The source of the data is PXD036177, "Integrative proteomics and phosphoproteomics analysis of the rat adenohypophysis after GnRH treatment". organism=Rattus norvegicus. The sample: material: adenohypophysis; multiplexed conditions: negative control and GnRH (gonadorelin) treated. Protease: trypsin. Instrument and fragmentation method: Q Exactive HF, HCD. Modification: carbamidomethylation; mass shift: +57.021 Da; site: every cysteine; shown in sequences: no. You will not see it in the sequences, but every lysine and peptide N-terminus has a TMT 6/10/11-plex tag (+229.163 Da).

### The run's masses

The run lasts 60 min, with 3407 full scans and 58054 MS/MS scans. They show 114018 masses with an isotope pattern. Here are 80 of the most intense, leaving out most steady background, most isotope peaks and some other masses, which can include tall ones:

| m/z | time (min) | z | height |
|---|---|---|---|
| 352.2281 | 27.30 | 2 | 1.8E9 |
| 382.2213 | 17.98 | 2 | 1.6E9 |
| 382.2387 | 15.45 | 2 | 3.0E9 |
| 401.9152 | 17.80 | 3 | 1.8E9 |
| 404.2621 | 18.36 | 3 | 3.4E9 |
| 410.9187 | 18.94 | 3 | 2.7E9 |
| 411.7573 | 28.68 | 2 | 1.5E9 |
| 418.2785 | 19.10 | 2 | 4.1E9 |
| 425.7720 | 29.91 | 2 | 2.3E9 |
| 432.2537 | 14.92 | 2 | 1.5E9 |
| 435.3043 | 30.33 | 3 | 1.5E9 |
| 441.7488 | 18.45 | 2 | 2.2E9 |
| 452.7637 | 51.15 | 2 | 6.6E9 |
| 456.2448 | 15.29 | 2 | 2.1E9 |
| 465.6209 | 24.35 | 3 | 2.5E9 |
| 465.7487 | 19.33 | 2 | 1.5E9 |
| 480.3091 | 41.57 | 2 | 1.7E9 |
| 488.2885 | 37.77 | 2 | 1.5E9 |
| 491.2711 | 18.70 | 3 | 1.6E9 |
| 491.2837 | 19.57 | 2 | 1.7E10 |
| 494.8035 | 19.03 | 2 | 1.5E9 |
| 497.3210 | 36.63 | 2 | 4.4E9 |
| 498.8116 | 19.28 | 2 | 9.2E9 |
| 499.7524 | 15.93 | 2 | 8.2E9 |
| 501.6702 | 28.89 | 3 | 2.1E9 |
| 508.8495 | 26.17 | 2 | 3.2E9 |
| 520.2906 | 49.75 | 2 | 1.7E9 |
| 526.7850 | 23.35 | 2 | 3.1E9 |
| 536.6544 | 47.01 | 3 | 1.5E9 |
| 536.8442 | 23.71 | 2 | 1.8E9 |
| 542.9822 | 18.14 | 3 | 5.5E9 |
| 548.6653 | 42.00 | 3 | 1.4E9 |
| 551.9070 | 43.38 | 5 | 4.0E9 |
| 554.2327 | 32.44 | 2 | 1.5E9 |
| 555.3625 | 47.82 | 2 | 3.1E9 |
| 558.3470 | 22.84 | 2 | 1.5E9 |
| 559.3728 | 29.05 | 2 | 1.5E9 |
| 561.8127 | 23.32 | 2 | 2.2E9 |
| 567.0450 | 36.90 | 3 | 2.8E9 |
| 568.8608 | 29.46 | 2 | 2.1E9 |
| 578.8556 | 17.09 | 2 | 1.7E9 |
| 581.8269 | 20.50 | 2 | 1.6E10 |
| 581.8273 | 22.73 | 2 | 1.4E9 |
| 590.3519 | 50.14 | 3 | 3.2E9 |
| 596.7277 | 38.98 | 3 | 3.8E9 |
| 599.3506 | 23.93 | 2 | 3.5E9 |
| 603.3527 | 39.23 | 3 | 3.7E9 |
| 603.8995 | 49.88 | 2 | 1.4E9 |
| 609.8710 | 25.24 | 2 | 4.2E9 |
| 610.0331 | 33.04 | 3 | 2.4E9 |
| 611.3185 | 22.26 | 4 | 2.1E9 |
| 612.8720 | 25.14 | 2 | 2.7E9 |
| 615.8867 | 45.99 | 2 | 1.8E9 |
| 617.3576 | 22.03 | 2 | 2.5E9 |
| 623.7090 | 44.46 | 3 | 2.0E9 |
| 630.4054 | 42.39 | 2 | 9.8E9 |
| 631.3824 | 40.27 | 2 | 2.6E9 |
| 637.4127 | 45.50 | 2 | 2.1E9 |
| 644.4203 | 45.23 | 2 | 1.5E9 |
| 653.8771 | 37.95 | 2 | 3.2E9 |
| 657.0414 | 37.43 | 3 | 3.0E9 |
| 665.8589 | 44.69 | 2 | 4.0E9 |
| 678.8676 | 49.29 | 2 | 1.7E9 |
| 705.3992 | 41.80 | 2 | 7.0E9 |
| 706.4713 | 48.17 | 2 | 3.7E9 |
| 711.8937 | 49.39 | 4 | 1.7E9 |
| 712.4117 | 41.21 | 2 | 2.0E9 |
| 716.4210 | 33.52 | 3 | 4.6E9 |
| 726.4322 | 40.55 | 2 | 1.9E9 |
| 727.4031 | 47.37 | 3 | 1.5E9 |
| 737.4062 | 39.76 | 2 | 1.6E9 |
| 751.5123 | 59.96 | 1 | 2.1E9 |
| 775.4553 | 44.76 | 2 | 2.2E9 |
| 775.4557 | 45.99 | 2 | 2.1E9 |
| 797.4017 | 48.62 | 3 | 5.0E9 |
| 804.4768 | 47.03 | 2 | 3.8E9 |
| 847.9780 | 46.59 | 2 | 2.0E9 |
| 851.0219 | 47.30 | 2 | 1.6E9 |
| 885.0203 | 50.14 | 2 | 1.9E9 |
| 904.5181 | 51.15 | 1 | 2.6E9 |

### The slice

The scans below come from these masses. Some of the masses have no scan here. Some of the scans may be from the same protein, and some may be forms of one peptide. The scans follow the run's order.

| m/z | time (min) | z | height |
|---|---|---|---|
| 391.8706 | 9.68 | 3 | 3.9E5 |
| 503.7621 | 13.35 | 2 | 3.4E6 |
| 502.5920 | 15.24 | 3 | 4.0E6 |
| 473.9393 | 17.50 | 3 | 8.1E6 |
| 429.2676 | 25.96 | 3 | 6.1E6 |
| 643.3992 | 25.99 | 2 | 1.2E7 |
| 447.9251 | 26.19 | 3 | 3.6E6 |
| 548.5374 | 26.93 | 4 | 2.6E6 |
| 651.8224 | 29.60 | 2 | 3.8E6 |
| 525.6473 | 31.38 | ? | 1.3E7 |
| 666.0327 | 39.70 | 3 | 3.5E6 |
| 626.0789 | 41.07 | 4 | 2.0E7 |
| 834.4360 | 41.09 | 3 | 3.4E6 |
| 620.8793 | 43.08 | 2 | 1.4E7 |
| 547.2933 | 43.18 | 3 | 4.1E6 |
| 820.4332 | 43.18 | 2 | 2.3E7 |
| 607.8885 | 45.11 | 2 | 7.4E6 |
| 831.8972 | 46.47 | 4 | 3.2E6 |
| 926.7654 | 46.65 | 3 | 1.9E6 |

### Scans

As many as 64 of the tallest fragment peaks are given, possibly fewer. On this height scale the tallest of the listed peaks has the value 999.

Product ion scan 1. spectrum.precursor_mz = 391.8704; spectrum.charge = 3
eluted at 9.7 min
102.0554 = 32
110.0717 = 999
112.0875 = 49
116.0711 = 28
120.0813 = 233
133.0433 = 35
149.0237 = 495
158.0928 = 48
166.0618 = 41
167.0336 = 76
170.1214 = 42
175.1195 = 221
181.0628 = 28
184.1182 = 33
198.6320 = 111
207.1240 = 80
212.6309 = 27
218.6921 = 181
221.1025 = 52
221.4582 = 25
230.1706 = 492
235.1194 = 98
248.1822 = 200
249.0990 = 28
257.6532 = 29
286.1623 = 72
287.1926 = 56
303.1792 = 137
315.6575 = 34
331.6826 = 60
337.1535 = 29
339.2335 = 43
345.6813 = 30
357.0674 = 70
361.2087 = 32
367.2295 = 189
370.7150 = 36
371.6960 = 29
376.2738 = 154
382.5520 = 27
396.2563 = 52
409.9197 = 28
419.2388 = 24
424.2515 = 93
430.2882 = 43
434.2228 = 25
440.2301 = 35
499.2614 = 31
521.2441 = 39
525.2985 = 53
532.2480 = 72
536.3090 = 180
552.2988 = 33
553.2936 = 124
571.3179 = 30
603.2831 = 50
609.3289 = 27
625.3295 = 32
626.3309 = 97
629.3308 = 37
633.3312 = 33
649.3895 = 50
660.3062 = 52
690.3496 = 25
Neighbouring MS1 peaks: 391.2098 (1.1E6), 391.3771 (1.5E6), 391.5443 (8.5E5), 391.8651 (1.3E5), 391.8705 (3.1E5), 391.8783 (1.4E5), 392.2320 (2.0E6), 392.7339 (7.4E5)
Shortlist:
#1 HFGAGGN[Deamidated]QR, good, 85%
#2 HFGAGGNQ[Deamidated]R, speculative, 5%
Positional isomers that this scan does not fully resolve.
From: Vacuolar protein sorting-associated protein 35 (Vps35, A0A8I6AI89)
Peak identities, taking the likeliest candidate:
175.1195  y1
303.1792  y2
532.2480  y5
603.2831  y6
660.3062  y7
367.2295  b1
184.1182  b1²⁺
257.6532  b2²⁺
571.3179  b3
286.1623  b3²⁺
158.0928  y1-NH3
339.2335  a1
110.0717  imm. H
112.0875  imm. R-NH3
120.0813  imm. F
230.1706  tag ion

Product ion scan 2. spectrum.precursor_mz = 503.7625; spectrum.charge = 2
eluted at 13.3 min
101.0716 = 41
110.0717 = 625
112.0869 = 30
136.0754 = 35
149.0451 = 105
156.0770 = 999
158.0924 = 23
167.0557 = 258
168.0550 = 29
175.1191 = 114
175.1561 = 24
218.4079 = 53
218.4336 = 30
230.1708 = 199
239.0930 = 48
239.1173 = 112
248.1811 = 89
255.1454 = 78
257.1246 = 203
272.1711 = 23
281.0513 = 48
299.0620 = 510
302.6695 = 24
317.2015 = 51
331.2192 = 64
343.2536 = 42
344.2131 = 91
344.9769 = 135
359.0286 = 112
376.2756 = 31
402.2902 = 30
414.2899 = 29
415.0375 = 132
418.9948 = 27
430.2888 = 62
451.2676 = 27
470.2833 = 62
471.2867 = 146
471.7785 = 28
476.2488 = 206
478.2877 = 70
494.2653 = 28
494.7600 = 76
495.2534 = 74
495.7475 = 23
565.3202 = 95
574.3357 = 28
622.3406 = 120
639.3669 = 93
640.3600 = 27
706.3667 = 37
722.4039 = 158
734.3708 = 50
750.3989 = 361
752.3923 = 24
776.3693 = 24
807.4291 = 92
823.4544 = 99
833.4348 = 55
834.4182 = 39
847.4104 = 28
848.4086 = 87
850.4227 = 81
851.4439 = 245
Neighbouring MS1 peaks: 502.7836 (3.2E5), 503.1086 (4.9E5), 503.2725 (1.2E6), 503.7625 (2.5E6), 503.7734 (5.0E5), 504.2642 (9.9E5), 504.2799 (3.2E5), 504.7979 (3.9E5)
Shortlist:
#1 TFSGQTH, firm, 98%
From: Carboxymethylenebutenolidase homolog (Cmbl, Q7TP52)
Peak identities:
156.0770  y1
257.1246  y2
331.2192  b1
478.2877  b2
565.3202  b3
622.3406  b4
750.3989  b5
851.4439  b6
239.1173  y2-H2O
833.4348  b6-H2O
834.4182  b6-NH3
722.4039  a5
823.4544  a6
494.7600  parent-H2O²⁺
495.2534  parent-NH3²⁺
101.0716  imm. Q
110.0717  imm. H
230.1708  tag ion

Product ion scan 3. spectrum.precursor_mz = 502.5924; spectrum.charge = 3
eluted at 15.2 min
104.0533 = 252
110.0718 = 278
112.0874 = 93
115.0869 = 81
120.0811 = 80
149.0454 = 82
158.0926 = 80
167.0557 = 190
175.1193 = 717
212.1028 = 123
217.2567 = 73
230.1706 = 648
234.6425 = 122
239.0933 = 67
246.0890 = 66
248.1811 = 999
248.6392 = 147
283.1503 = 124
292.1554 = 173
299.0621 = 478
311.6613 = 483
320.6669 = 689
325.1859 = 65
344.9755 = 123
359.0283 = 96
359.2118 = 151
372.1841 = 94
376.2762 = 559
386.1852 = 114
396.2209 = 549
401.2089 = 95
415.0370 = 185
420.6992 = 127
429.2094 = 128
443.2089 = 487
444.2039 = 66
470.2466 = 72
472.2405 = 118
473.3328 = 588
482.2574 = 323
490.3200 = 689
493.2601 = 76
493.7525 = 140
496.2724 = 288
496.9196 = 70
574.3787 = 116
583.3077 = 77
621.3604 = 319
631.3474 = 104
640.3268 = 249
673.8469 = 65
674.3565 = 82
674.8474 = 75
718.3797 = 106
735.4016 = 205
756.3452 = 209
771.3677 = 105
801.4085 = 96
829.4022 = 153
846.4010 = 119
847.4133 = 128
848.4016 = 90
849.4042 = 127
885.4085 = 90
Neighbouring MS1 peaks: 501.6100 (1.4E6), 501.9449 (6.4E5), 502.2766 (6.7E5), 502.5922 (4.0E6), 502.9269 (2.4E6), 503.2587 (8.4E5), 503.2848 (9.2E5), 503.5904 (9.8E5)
Shortlist:
#1 EHSGMNMNK, firm, 99%
From: RNA binding motif protein 6 (Rbm6, A0A8I6A326)
Peak identities:
376.2762  y1
490.3200  y2
621.3604  y3
735.4016  y4
359.2118  b1
496.2724  b2
248.6392  b2²⁺
583.3077  b3
292.1554  b3²⁺
640.3268  b4
320.6669  b4²⁺
771.3677  b5
386.1852  b5²⁺
885.4085  b6
443.2089  b6²⁺
718.3797  y4-NH3
283.1503  b3-H2O²⁺
311.6613  b4-H2O²⁺
496.9196  parent-NH3³⁺
246.0890  int MN
104.0533  imm. M
110.0718  imm. H
230.1706  tag ion

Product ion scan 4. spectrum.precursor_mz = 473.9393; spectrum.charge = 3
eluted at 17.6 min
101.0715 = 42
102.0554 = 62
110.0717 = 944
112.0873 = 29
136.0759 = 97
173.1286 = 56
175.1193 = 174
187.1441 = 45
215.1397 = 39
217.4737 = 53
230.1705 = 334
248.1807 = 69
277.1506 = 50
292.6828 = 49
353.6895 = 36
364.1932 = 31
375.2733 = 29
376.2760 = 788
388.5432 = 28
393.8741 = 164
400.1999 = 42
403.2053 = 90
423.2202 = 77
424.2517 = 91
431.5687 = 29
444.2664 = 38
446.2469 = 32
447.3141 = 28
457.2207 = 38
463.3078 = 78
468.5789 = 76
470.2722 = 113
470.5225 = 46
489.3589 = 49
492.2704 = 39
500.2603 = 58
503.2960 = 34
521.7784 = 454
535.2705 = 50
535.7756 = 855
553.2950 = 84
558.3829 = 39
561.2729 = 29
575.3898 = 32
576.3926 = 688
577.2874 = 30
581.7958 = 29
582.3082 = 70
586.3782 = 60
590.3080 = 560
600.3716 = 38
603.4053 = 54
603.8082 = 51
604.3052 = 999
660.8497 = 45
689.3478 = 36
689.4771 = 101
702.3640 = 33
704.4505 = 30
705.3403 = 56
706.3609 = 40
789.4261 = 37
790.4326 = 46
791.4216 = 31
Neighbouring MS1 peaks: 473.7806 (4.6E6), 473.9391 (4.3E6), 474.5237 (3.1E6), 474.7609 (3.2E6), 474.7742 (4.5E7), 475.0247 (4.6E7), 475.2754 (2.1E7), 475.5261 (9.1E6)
Shortlist:
#1 GHEYTNIK, firm, 99%
From: Tyrosine-protein phosphatase non-receptor type 11 (Ptpn11, P41499)
Peak identities:
376.2760  y1
489.3589  y2
603.4053  y3
704.4505  y4
424.2517  b2
553.2950  b3
277.1506  b3²⁺
586.3782  y3-NH3
400.1999  b5-H2O²⁺
457.2207  b6-H2O²⁺
102.0554  imm. E
110.0717  imm. H
136.0759  imm. Y
230.1705  tag ion

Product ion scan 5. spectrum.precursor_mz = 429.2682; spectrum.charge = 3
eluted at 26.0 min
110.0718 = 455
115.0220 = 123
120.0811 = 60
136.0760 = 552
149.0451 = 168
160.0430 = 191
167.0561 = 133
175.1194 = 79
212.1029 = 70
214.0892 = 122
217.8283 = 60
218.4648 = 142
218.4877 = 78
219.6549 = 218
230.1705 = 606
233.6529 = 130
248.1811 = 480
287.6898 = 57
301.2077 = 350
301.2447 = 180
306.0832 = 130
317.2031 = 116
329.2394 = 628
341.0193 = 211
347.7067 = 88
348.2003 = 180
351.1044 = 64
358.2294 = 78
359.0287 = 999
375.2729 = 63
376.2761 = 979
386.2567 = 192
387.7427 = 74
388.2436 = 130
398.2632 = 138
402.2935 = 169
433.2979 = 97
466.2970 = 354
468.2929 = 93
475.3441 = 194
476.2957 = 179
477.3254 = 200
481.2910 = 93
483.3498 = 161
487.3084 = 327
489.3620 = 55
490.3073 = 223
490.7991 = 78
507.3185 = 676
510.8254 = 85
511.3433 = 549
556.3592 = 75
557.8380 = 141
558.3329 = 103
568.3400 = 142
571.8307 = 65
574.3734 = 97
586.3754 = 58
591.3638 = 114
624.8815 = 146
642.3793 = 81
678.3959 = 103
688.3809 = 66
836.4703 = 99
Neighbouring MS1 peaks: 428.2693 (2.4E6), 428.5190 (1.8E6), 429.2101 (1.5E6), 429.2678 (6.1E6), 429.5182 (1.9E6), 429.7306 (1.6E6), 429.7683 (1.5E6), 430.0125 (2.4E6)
Shortlist:
#1 APIPSTNK, firm, 98%
From: Mannosidase beta like (Manbal, A0A8I5ZL12)
Peak identities:
376.2761  y1
591.3638  y3
678.3959  y4
301.2077  b1
398.2632  b2
511.3433  b3
483.3498  a3
230.1705  tag ion

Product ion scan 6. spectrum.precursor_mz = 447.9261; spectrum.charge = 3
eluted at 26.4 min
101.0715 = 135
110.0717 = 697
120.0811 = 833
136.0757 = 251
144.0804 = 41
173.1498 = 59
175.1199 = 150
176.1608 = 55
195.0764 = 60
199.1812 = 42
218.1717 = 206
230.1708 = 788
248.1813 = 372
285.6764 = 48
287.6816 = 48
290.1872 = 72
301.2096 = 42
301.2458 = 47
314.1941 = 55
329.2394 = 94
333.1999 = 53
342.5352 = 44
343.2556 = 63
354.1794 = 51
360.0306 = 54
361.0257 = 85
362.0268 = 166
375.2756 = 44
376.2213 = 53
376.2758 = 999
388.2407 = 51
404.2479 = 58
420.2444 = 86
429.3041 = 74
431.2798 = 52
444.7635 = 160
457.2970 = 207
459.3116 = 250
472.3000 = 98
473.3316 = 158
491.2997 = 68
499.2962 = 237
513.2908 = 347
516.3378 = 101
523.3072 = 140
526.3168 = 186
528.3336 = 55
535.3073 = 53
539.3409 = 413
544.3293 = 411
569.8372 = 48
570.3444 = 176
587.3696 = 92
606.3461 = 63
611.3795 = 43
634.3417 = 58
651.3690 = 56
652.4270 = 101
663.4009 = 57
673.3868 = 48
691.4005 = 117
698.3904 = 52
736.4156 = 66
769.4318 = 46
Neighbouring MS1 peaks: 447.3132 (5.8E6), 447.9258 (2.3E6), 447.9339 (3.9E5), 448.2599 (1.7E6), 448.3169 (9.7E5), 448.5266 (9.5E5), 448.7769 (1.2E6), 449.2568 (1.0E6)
Shortlist:
#1 VQSFQM[Oxidation]K, firm, 99%
From: Vacuolar protein sorting-associated protein 35 (Vps35, A0A8I6AI89)
Peak identities:
376.2758  y1
523.3072  y2
651.3690  y3
329.2394  b1
457.2970  b2
544.3293  b3
691.4005  b4
459.3116  y2-CH4SO
587.3696  y3-CH4SO
634.3417  y3-NH3
526.3168  b3-H2O
673.3868  b4-H2O
301.2458  a1
429.3041  a2
516.3378  a3
663.4009  a4
101.0715  imm. Q
120.0811  imm. F
230.1708  tag ion

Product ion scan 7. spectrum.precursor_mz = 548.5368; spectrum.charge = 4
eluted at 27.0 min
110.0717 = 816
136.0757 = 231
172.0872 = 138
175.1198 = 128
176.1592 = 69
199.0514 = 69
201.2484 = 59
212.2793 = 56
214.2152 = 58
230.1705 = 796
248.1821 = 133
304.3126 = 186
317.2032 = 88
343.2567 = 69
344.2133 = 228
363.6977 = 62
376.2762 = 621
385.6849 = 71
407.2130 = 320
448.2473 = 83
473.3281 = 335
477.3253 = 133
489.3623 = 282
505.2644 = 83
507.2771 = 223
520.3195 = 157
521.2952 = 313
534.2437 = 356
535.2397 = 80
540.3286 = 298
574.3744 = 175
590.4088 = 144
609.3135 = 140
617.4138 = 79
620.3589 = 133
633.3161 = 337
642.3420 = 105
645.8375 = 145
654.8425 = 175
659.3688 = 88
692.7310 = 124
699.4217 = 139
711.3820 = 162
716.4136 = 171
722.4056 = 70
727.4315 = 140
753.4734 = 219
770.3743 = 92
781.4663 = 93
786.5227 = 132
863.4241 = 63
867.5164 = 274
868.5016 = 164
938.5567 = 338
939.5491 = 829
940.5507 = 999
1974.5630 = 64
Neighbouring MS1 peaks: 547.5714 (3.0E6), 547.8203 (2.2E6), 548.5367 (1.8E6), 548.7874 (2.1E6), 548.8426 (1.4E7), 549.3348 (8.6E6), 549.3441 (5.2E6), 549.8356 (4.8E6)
Shortlist:
#1 ILQDQHGDTALHVACQR, good, 90%
From: NF-kappa-B inhibitor epsilon (Nfkbie, F7FL44)
Peak identities:
175.1198  y1
534.2437  y4
633.3161  y5
770.3743  y6
385.6849  y6²⁺
343.2567  b1
699.4217  b4
654.8425  b10²⁺
711.3820  b11²⁺
645.8375  b10-H2O²⁺
110.0717  imm. H
230.1705  tag ion

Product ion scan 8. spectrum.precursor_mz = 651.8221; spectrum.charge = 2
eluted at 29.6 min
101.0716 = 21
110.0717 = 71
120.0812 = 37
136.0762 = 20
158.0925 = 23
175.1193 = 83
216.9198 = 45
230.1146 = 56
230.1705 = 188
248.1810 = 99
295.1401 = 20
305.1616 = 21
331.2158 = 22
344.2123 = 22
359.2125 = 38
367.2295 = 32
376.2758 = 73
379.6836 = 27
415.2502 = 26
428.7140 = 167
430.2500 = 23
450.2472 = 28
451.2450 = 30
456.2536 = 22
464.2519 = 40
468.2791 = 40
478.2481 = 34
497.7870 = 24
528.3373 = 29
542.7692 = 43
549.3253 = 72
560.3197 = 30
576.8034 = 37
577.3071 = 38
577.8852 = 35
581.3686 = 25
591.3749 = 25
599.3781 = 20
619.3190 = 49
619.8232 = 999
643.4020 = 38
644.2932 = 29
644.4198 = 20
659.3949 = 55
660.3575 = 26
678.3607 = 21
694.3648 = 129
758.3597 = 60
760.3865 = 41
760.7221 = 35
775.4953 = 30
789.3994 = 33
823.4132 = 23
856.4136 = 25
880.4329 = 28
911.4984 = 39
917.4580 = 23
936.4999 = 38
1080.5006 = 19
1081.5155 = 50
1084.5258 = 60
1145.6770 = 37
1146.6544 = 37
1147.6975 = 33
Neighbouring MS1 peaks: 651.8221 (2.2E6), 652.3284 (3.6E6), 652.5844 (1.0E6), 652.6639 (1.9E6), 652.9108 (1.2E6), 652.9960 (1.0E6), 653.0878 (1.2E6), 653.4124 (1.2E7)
Shortlist:
#1 EAFM[Oxidation]EQFR, good, 90%
From: Tubulin gamma-1 chain (Tubg1, P83888)
Peak identities:
175.1193  y1
450.2472  y3
359.2125  b1
430.2500  b2
158.0925  y1-NH3
305.1616  y2-NH3
880.4329  y7-CH4SO
660.3575  b4-CH4SO
789.3994  b5-CH4SO
917.4580  b6-CH4SO
331.2158  a1
549.3253  a3
619.8232  parent-CH4SO²⁺
101.0716  imm. Q
120.0812  imm. F
230.1705  tag ion

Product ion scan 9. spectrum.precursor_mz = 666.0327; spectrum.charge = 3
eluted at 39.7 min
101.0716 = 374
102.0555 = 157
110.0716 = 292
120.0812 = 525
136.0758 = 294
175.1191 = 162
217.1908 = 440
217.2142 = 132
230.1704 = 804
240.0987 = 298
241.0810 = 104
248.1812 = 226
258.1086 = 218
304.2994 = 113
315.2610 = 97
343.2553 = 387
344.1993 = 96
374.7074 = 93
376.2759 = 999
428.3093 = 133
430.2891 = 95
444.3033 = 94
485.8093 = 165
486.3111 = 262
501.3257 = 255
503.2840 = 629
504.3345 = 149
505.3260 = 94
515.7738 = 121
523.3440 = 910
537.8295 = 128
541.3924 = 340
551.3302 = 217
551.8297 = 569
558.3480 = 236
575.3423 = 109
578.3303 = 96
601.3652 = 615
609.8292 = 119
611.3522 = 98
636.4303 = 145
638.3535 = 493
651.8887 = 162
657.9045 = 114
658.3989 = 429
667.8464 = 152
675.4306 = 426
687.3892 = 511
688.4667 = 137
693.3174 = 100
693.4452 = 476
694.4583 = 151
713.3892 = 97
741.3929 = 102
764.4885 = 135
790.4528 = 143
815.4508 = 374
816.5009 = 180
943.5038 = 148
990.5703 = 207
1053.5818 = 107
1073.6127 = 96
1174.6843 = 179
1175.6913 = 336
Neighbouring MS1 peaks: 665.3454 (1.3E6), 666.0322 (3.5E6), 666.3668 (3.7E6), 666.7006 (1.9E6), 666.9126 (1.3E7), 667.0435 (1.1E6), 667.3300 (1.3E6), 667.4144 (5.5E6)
Shortlist:
#1 LSAGEQQSSDAGLFK, firm, 99%
From: RNA binding motif protein 6 (Rbm6, A0A8I6A326)
Peak identities:
376.2759  y1
523.3440  y2
636.4303  y3
693.4452  y4
764.4885  y5
1053.5818  y8
343.2553  b1
430.2891  b2
501.3257  b3
558.3480  b4
687.3892  b5
815.4508  b6
943.5038  b7
315.2610  a1
240.0987  int AGE-H2O
258.1086  int AGE
101.0716  imm. Q
102.0555  imm. E
120.0812  imm. F
230.1704  tag ion
Another precursor seems to contribute: LTVDGLEK, 2+, precursor 666.91. Ions: b2 444.3033, b4 658.3989, y4 675.4306, y5 790.4528, y7 990.5703

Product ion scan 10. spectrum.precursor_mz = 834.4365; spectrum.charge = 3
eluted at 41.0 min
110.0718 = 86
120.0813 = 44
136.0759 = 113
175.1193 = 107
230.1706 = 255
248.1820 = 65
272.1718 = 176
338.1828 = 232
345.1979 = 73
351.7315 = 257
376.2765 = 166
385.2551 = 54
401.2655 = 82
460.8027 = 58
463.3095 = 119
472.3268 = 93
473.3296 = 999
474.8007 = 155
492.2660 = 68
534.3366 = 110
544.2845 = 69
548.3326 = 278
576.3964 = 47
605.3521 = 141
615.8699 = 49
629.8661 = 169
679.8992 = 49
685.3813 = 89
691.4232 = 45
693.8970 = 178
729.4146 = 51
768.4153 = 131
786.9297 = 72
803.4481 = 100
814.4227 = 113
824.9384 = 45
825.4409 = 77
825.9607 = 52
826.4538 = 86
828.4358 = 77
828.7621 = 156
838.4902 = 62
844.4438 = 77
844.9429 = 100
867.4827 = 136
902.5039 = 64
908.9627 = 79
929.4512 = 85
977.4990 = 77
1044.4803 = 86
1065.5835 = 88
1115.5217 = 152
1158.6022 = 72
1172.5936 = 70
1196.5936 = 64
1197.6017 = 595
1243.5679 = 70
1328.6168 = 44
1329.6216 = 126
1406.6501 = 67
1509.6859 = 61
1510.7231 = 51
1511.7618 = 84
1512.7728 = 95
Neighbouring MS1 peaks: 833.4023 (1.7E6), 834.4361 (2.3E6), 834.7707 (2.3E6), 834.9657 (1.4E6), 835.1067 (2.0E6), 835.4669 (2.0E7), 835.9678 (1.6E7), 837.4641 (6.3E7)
Shortlist:
#1 KDVFFYQADDEHYIPR, firm, 99%
From: Tubulin gamma-1 chain (Tubg1, P83888)
Peak identities:
175.1193  y1
272.1718  y2
385.2551  y3
685.3813  y5
814.4227  y6
929.4512  y7
1044.4803  y8
1115.5217  y9
1243.5679  y10
1406.6501  y11
351.7315  b2²⁺
401.2655  b3²⁺
474.8007  b4²⁺
548.3326  b5²⁺
629.8661  b6²⁺
693.8970  b7²⁺
729.4146  b8²⁺
786.9297  b9²⁺
844.4438  b10²⁺
908.9627  b11²⁺
977.4990  b12²⁺
828.4358  parent-H2O³⁺
828.7621  parent-NH3³⁺
110.0718  imm. H
120.0813  imm. F
136.0759  imm. Y
230.1706  tag ion
844.9429  b10²⁺ isotope

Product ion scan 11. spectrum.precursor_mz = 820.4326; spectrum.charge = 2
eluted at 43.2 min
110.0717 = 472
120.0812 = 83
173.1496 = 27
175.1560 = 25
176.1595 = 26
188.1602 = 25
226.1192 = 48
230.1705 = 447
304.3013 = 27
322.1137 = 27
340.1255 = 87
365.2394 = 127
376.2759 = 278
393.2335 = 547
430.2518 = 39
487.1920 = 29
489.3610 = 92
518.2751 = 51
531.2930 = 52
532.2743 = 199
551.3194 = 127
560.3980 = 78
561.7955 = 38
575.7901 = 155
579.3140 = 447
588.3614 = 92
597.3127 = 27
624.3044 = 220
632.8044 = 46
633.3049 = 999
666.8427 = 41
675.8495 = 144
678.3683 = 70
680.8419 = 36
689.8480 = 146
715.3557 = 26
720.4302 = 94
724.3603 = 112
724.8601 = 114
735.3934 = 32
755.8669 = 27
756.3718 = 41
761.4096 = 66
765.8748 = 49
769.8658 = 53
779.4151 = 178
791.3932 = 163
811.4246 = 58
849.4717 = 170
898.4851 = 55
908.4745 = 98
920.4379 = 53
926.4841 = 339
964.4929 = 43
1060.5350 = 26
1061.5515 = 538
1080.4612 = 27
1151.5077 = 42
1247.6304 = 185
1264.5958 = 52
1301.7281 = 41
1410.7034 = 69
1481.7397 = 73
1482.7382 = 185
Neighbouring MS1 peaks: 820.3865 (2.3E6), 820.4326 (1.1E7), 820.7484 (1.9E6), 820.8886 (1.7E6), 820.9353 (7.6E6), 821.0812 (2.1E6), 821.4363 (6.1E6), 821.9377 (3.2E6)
Shortlist:
#1 YWPDECALK, firm, 99%
From: Tyrosine-protein phosphatase non-receptor type 11 (Ptpn11, P41499)
Peak identities:
376.2759  y1
489.3610  y2
560.3980  y3
720.4302  y4
849.4717  y5
964.4929  y6
1061.5515  y7
1247.6304  y8
393.2335  b1
579.3140  b2
791.3932  b4
920.4379  b5
1080.4612  b6
1151.5077  b7
1264.5958  b8
365.2394  a1
551.3194  a2
811.4246  parent-H2O²⁺
230.1705  tag ion

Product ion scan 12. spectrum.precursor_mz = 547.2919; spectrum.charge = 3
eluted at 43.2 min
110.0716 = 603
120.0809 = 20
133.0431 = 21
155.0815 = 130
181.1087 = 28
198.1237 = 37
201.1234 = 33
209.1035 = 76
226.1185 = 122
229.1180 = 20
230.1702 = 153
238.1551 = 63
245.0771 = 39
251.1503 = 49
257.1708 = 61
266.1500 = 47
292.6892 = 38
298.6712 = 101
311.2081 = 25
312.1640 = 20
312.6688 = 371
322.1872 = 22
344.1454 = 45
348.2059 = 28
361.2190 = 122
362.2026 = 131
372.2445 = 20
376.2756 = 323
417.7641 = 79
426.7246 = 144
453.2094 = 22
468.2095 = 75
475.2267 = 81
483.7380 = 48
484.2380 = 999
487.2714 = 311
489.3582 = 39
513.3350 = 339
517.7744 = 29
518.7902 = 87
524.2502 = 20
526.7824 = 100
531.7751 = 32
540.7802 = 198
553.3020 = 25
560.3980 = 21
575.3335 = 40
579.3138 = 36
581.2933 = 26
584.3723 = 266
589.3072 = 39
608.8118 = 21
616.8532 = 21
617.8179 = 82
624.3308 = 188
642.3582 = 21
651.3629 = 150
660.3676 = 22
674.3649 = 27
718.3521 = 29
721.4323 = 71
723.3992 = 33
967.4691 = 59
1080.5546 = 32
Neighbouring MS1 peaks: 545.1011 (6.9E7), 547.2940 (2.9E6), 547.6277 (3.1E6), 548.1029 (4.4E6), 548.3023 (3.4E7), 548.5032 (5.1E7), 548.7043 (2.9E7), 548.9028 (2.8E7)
Same neutral mass as scan 11, at another charge and at about the same time. Shared peaks include scan 11's b2, y1, y2 and y3.
Shortlist:
#1 YWPDECALK, good, 90%
From: Tyrosine-protein phosphatase non-receptor type 11 (Ptpn11, P41499)
Peak identities:
376.2756  y1
489.3582  y2
560.3980  y3
579.3138  b2
133.0431  imm. C(cam)
230.1702  tag ion

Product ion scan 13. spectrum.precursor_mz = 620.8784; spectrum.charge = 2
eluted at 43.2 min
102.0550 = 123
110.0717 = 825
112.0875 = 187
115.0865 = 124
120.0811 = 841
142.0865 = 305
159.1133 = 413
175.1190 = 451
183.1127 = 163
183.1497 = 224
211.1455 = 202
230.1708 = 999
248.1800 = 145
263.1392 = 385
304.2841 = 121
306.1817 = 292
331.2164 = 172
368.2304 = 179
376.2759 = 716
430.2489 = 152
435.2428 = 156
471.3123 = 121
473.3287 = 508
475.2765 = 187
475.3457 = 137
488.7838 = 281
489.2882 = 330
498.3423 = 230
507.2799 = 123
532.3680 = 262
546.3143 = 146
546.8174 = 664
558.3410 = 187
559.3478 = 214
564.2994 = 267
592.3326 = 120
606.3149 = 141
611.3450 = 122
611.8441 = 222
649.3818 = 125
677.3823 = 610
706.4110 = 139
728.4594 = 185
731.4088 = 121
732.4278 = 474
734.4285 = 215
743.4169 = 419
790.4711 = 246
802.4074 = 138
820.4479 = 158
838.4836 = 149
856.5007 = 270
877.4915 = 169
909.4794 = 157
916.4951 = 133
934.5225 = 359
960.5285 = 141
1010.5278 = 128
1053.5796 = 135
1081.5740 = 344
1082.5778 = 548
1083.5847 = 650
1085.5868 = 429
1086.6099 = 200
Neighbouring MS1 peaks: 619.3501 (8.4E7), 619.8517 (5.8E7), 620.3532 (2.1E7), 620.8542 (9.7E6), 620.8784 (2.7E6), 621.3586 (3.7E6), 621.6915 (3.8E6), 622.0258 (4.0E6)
Shortlist:
#1 AELAELPLR, good, 90%
From: Vacuolar protein sorting-associated protein 35 (Vps35, A0A8I6AI89)
Peak identities:
175.1190  y1
498.3423  y4
430.2489  b2
743.4169  b5
856.5007  b6
368.2304  y3-NH3
838.4836  b6-H2O
102.0550  imm. E
112.0875  imm. R-NH3
230.1708  tag ion
Another precursor seems to contribute: AAVFNHFISDGVK, 3+, precursor 621.69. Ions: y1 376.2759, b3 471.3123, y2 475.3457, y3 532.3680, b5 732.4278, y5 734.4285

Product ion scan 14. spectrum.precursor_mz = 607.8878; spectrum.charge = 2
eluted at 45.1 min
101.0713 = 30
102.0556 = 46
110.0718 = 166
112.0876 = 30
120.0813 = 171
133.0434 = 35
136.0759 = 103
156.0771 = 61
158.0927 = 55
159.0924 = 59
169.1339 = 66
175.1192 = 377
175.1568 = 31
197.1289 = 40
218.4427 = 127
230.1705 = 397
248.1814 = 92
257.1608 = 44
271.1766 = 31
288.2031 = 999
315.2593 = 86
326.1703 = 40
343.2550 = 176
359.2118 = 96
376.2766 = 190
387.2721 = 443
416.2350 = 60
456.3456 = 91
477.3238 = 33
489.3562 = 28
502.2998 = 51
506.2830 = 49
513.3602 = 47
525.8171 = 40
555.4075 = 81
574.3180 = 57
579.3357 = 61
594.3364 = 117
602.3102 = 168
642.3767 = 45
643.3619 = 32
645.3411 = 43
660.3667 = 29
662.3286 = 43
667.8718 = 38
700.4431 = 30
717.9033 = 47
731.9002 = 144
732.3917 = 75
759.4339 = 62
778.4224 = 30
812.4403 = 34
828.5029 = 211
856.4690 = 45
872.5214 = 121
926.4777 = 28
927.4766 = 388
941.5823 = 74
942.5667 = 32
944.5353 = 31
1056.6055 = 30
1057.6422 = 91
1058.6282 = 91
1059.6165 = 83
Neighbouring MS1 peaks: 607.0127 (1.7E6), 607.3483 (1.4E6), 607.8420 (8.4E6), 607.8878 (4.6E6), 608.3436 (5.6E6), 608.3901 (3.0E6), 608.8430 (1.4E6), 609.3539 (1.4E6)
Shortlist:
#1 ILVGTN[Deamidated]LVR, firm, 99%
From: Vacuolar protein sorting-associated protein 35 (Vps35, A0A8I6AI89)
Peak identities:
175.1192  y1
387.2721  y3
502.2998  y4
660.3667  y6
759.4339  y7
872.5214  y8
343.2550  b1
555.4075  b3
828.5029  b6
941.5823  b7
158.0927  y1-NH3
257.1608  y2-NH3
315.2593  a1
112.0876  imm. R-NH3
230.1705  tag ion

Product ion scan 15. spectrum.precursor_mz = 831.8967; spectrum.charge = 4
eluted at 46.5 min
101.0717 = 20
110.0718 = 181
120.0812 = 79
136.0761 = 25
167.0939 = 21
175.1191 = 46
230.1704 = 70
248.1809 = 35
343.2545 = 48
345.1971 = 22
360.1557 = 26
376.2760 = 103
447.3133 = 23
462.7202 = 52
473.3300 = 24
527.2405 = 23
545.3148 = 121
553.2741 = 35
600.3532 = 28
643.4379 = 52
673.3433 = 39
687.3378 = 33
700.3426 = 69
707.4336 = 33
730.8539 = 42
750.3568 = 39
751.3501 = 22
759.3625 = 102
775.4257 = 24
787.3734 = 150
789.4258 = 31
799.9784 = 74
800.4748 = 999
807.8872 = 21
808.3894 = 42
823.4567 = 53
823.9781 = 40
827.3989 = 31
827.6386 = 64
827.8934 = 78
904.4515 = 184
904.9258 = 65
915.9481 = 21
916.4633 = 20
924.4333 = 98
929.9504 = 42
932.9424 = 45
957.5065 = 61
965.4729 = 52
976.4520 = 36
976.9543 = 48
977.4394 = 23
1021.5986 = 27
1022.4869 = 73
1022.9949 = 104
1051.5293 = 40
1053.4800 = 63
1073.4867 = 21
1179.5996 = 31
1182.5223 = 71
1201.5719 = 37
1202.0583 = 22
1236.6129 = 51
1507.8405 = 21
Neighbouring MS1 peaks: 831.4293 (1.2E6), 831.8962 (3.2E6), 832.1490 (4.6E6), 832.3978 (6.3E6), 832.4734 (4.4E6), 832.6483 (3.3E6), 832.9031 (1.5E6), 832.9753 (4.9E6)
Shortlist:
#1 DSLPFDFQGHSGPPFANVEEHSFSYGAR, firm, 99%
From: RNA binding motif protein 6 (Rbm6, A0A8I6A326)
Peak identities:
175.1191  y1
553.2741  y5
700.3426  y6
787.3734  y7
924.4333  y8
462.7202  y8²⁺
1053.4800  y9
527.2405  y9²⁺
1182.5223  y10
932.9424  y17²⁺
976.4520  y18²⁺
1073.4867  y20²⁺
345.1971  b1
545.3148  b3
789.4258  b5
904.4515  b6
1051.5293  b7
1179.5996  b8
1236.6129  b9
687.3378  b10²⁺
730.8539  b11²⁺
759.3625  b12²⁺
807.8872  b13²⁺
929.9504  b15²⁺
965.4729  b16²⁺
1022.4869  b17²⁺
1202.0583  y22-H2O²⁺
750.3568  b12-H2O²⁺
827.3989  parent-H2O⁴⁺
827.6386  parent-NH3⁴⁺
360.1557  int PFD
101.0717  imm. Q
110.0718  imm. H
120.0812  imm. F
136.0761  imm. Y
230.1704  tag ion
827.8934  parent-NH3⁴⁺ isotope
976.9543  y18²⁺ isotope
1022.9949  b17²⁺ isotope

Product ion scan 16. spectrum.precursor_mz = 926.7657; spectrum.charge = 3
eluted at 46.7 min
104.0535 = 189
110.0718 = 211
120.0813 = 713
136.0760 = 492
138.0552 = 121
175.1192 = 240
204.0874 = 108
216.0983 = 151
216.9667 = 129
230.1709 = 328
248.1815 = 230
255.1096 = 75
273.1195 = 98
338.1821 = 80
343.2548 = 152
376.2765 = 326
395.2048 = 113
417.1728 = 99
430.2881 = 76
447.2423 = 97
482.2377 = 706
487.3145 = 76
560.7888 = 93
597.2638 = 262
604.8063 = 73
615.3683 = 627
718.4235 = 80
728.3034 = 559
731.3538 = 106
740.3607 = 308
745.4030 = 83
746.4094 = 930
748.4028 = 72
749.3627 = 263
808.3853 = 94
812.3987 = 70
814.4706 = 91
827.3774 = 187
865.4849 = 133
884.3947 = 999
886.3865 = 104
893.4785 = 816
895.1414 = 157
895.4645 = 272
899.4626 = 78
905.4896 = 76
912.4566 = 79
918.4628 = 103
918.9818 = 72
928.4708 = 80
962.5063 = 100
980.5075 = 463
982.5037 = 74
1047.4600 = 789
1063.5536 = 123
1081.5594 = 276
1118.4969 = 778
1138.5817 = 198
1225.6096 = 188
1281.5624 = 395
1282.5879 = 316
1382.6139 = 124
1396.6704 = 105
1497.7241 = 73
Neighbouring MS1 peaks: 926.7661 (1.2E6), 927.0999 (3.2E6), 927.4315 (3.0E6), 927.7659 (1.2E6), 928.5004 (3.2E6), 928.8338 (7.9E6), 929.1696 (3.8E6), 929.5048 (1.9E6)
Shortlist:
#1 LSGQMFSTGSGNTYAYGVMDSGYR, firm, 99%
From: Proteasome subunit beta type-8 (Psmb8, P28064)
Peak identities:
175.1192  y1
338.1821  y2
395.2048  y3
482.2377  y4
597.2638  y5
728.3034  y6
827.3774  y7
884.3947  y8
1047.4600  y9
1118.4969  y10
1281.5624  y11
1382.6139  y12
343.2548  b1
430.2881  b2
487.3145  b3
615.3683  b4
746.4094  b5
893.4785  b6
980.5075  b7
1081.5594  b8
1138.5817  b9
1225.6096  b10
1396.6704  b12
1497.7241  b13
962.5063  b7-H2O
1063.5536  b8-H2O
865.4849  a6
216.0983  int NT
255.1096  int SGQ-H2O
273.1195  int SGQ
104.0535  imm. M
120.0813  imm. F
136.0760  imm. Y
230.1709  tag ion

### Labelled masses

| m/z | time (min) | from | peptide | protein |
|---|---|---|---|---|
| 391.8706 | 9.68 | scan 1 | HFGAGGN[Deamidated]QR (site uncertain) | Vps35 |
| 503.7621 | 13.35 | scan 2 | TFSGQTH | Cmbl |
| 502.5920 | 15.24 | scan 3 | EHSGMNMNK | Rbm6 |
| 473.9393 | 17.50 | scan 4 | GHEYTNIK | Ptpn11 |
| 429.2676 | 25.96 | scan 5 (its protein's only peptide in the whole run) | APIPSTNK | Manbal (rests on one peptide) |
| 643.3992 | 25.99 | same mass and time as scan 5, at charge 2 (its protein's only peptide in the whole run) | APIPSTNK | Manbal (rests on one peptide) |
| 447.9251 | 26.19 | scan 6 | VQSFQM[Oxidation]K | Vps35 |
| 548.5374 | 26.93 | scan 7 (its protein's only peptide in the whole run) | ILQDQHGDTALHVACQR | Nfkbie (rests on one peptide) |
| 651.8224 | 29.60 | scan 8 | EAFM[Oxidation]EQFR | Tubg1 |
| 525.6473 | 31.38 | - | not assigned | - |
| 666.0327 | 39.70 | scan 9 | LSAGEQQSSDAGLFK | Rbm6 |
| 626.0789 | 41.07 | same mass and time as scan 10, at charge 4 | KDVFFYQADDEHYIPR | Tubg1 |
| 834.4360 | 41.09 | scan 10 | KDVFFYQADDEHYIPR | Tubg1 |
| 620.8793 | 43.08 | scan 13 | AELAELPLR | Vps35 |
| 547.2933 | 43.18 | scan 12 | YWPDECALK | Ptpn11 |
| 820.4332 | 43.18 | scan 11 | YWPDECALK | Ptpn11 |
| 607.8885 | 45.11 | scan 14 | ILVGTN[Deamidated]LVR | Vps35 |
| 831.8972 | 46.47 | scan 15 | DSLPFDFQGHSGPPFANVEEHSFSYGAR | Rbm6 |
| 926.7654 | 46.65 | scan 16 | LSGQMFSTGSGNTYAYGVMDSGYR | Psmb8 |

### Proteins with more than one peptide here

- Scans 1, 6, 13 and 14: 4 peptides of Vacuolar protein sorting-associated protein 35 (Vps35, A0A8I6AI89). These scans cover residues 25-31, 218-226, 516-524 and 574-582 of its 796 residues.
- Scans 3, 9 and 15: 3 peptides of RNA binding motif protein 6 (Rbm6, A0A8I6A326). These scans cover residues 52-79, 305-313 and 373-387 of its 1120 residues.
- Scans 4, 11 and 12: 2 peptides of Tyrosine-protein phosphatase non-receptor type 11 (Ptpn11, P41499). These scans cover residues 370-378 and 539-546 of its 593 residues.
- Scans 8 and 10: 2 peptides of Tubulin gamma-1 chain (Tubg1, P83888). These scans cover residues 48-63 and 402-409 of its 451 residues.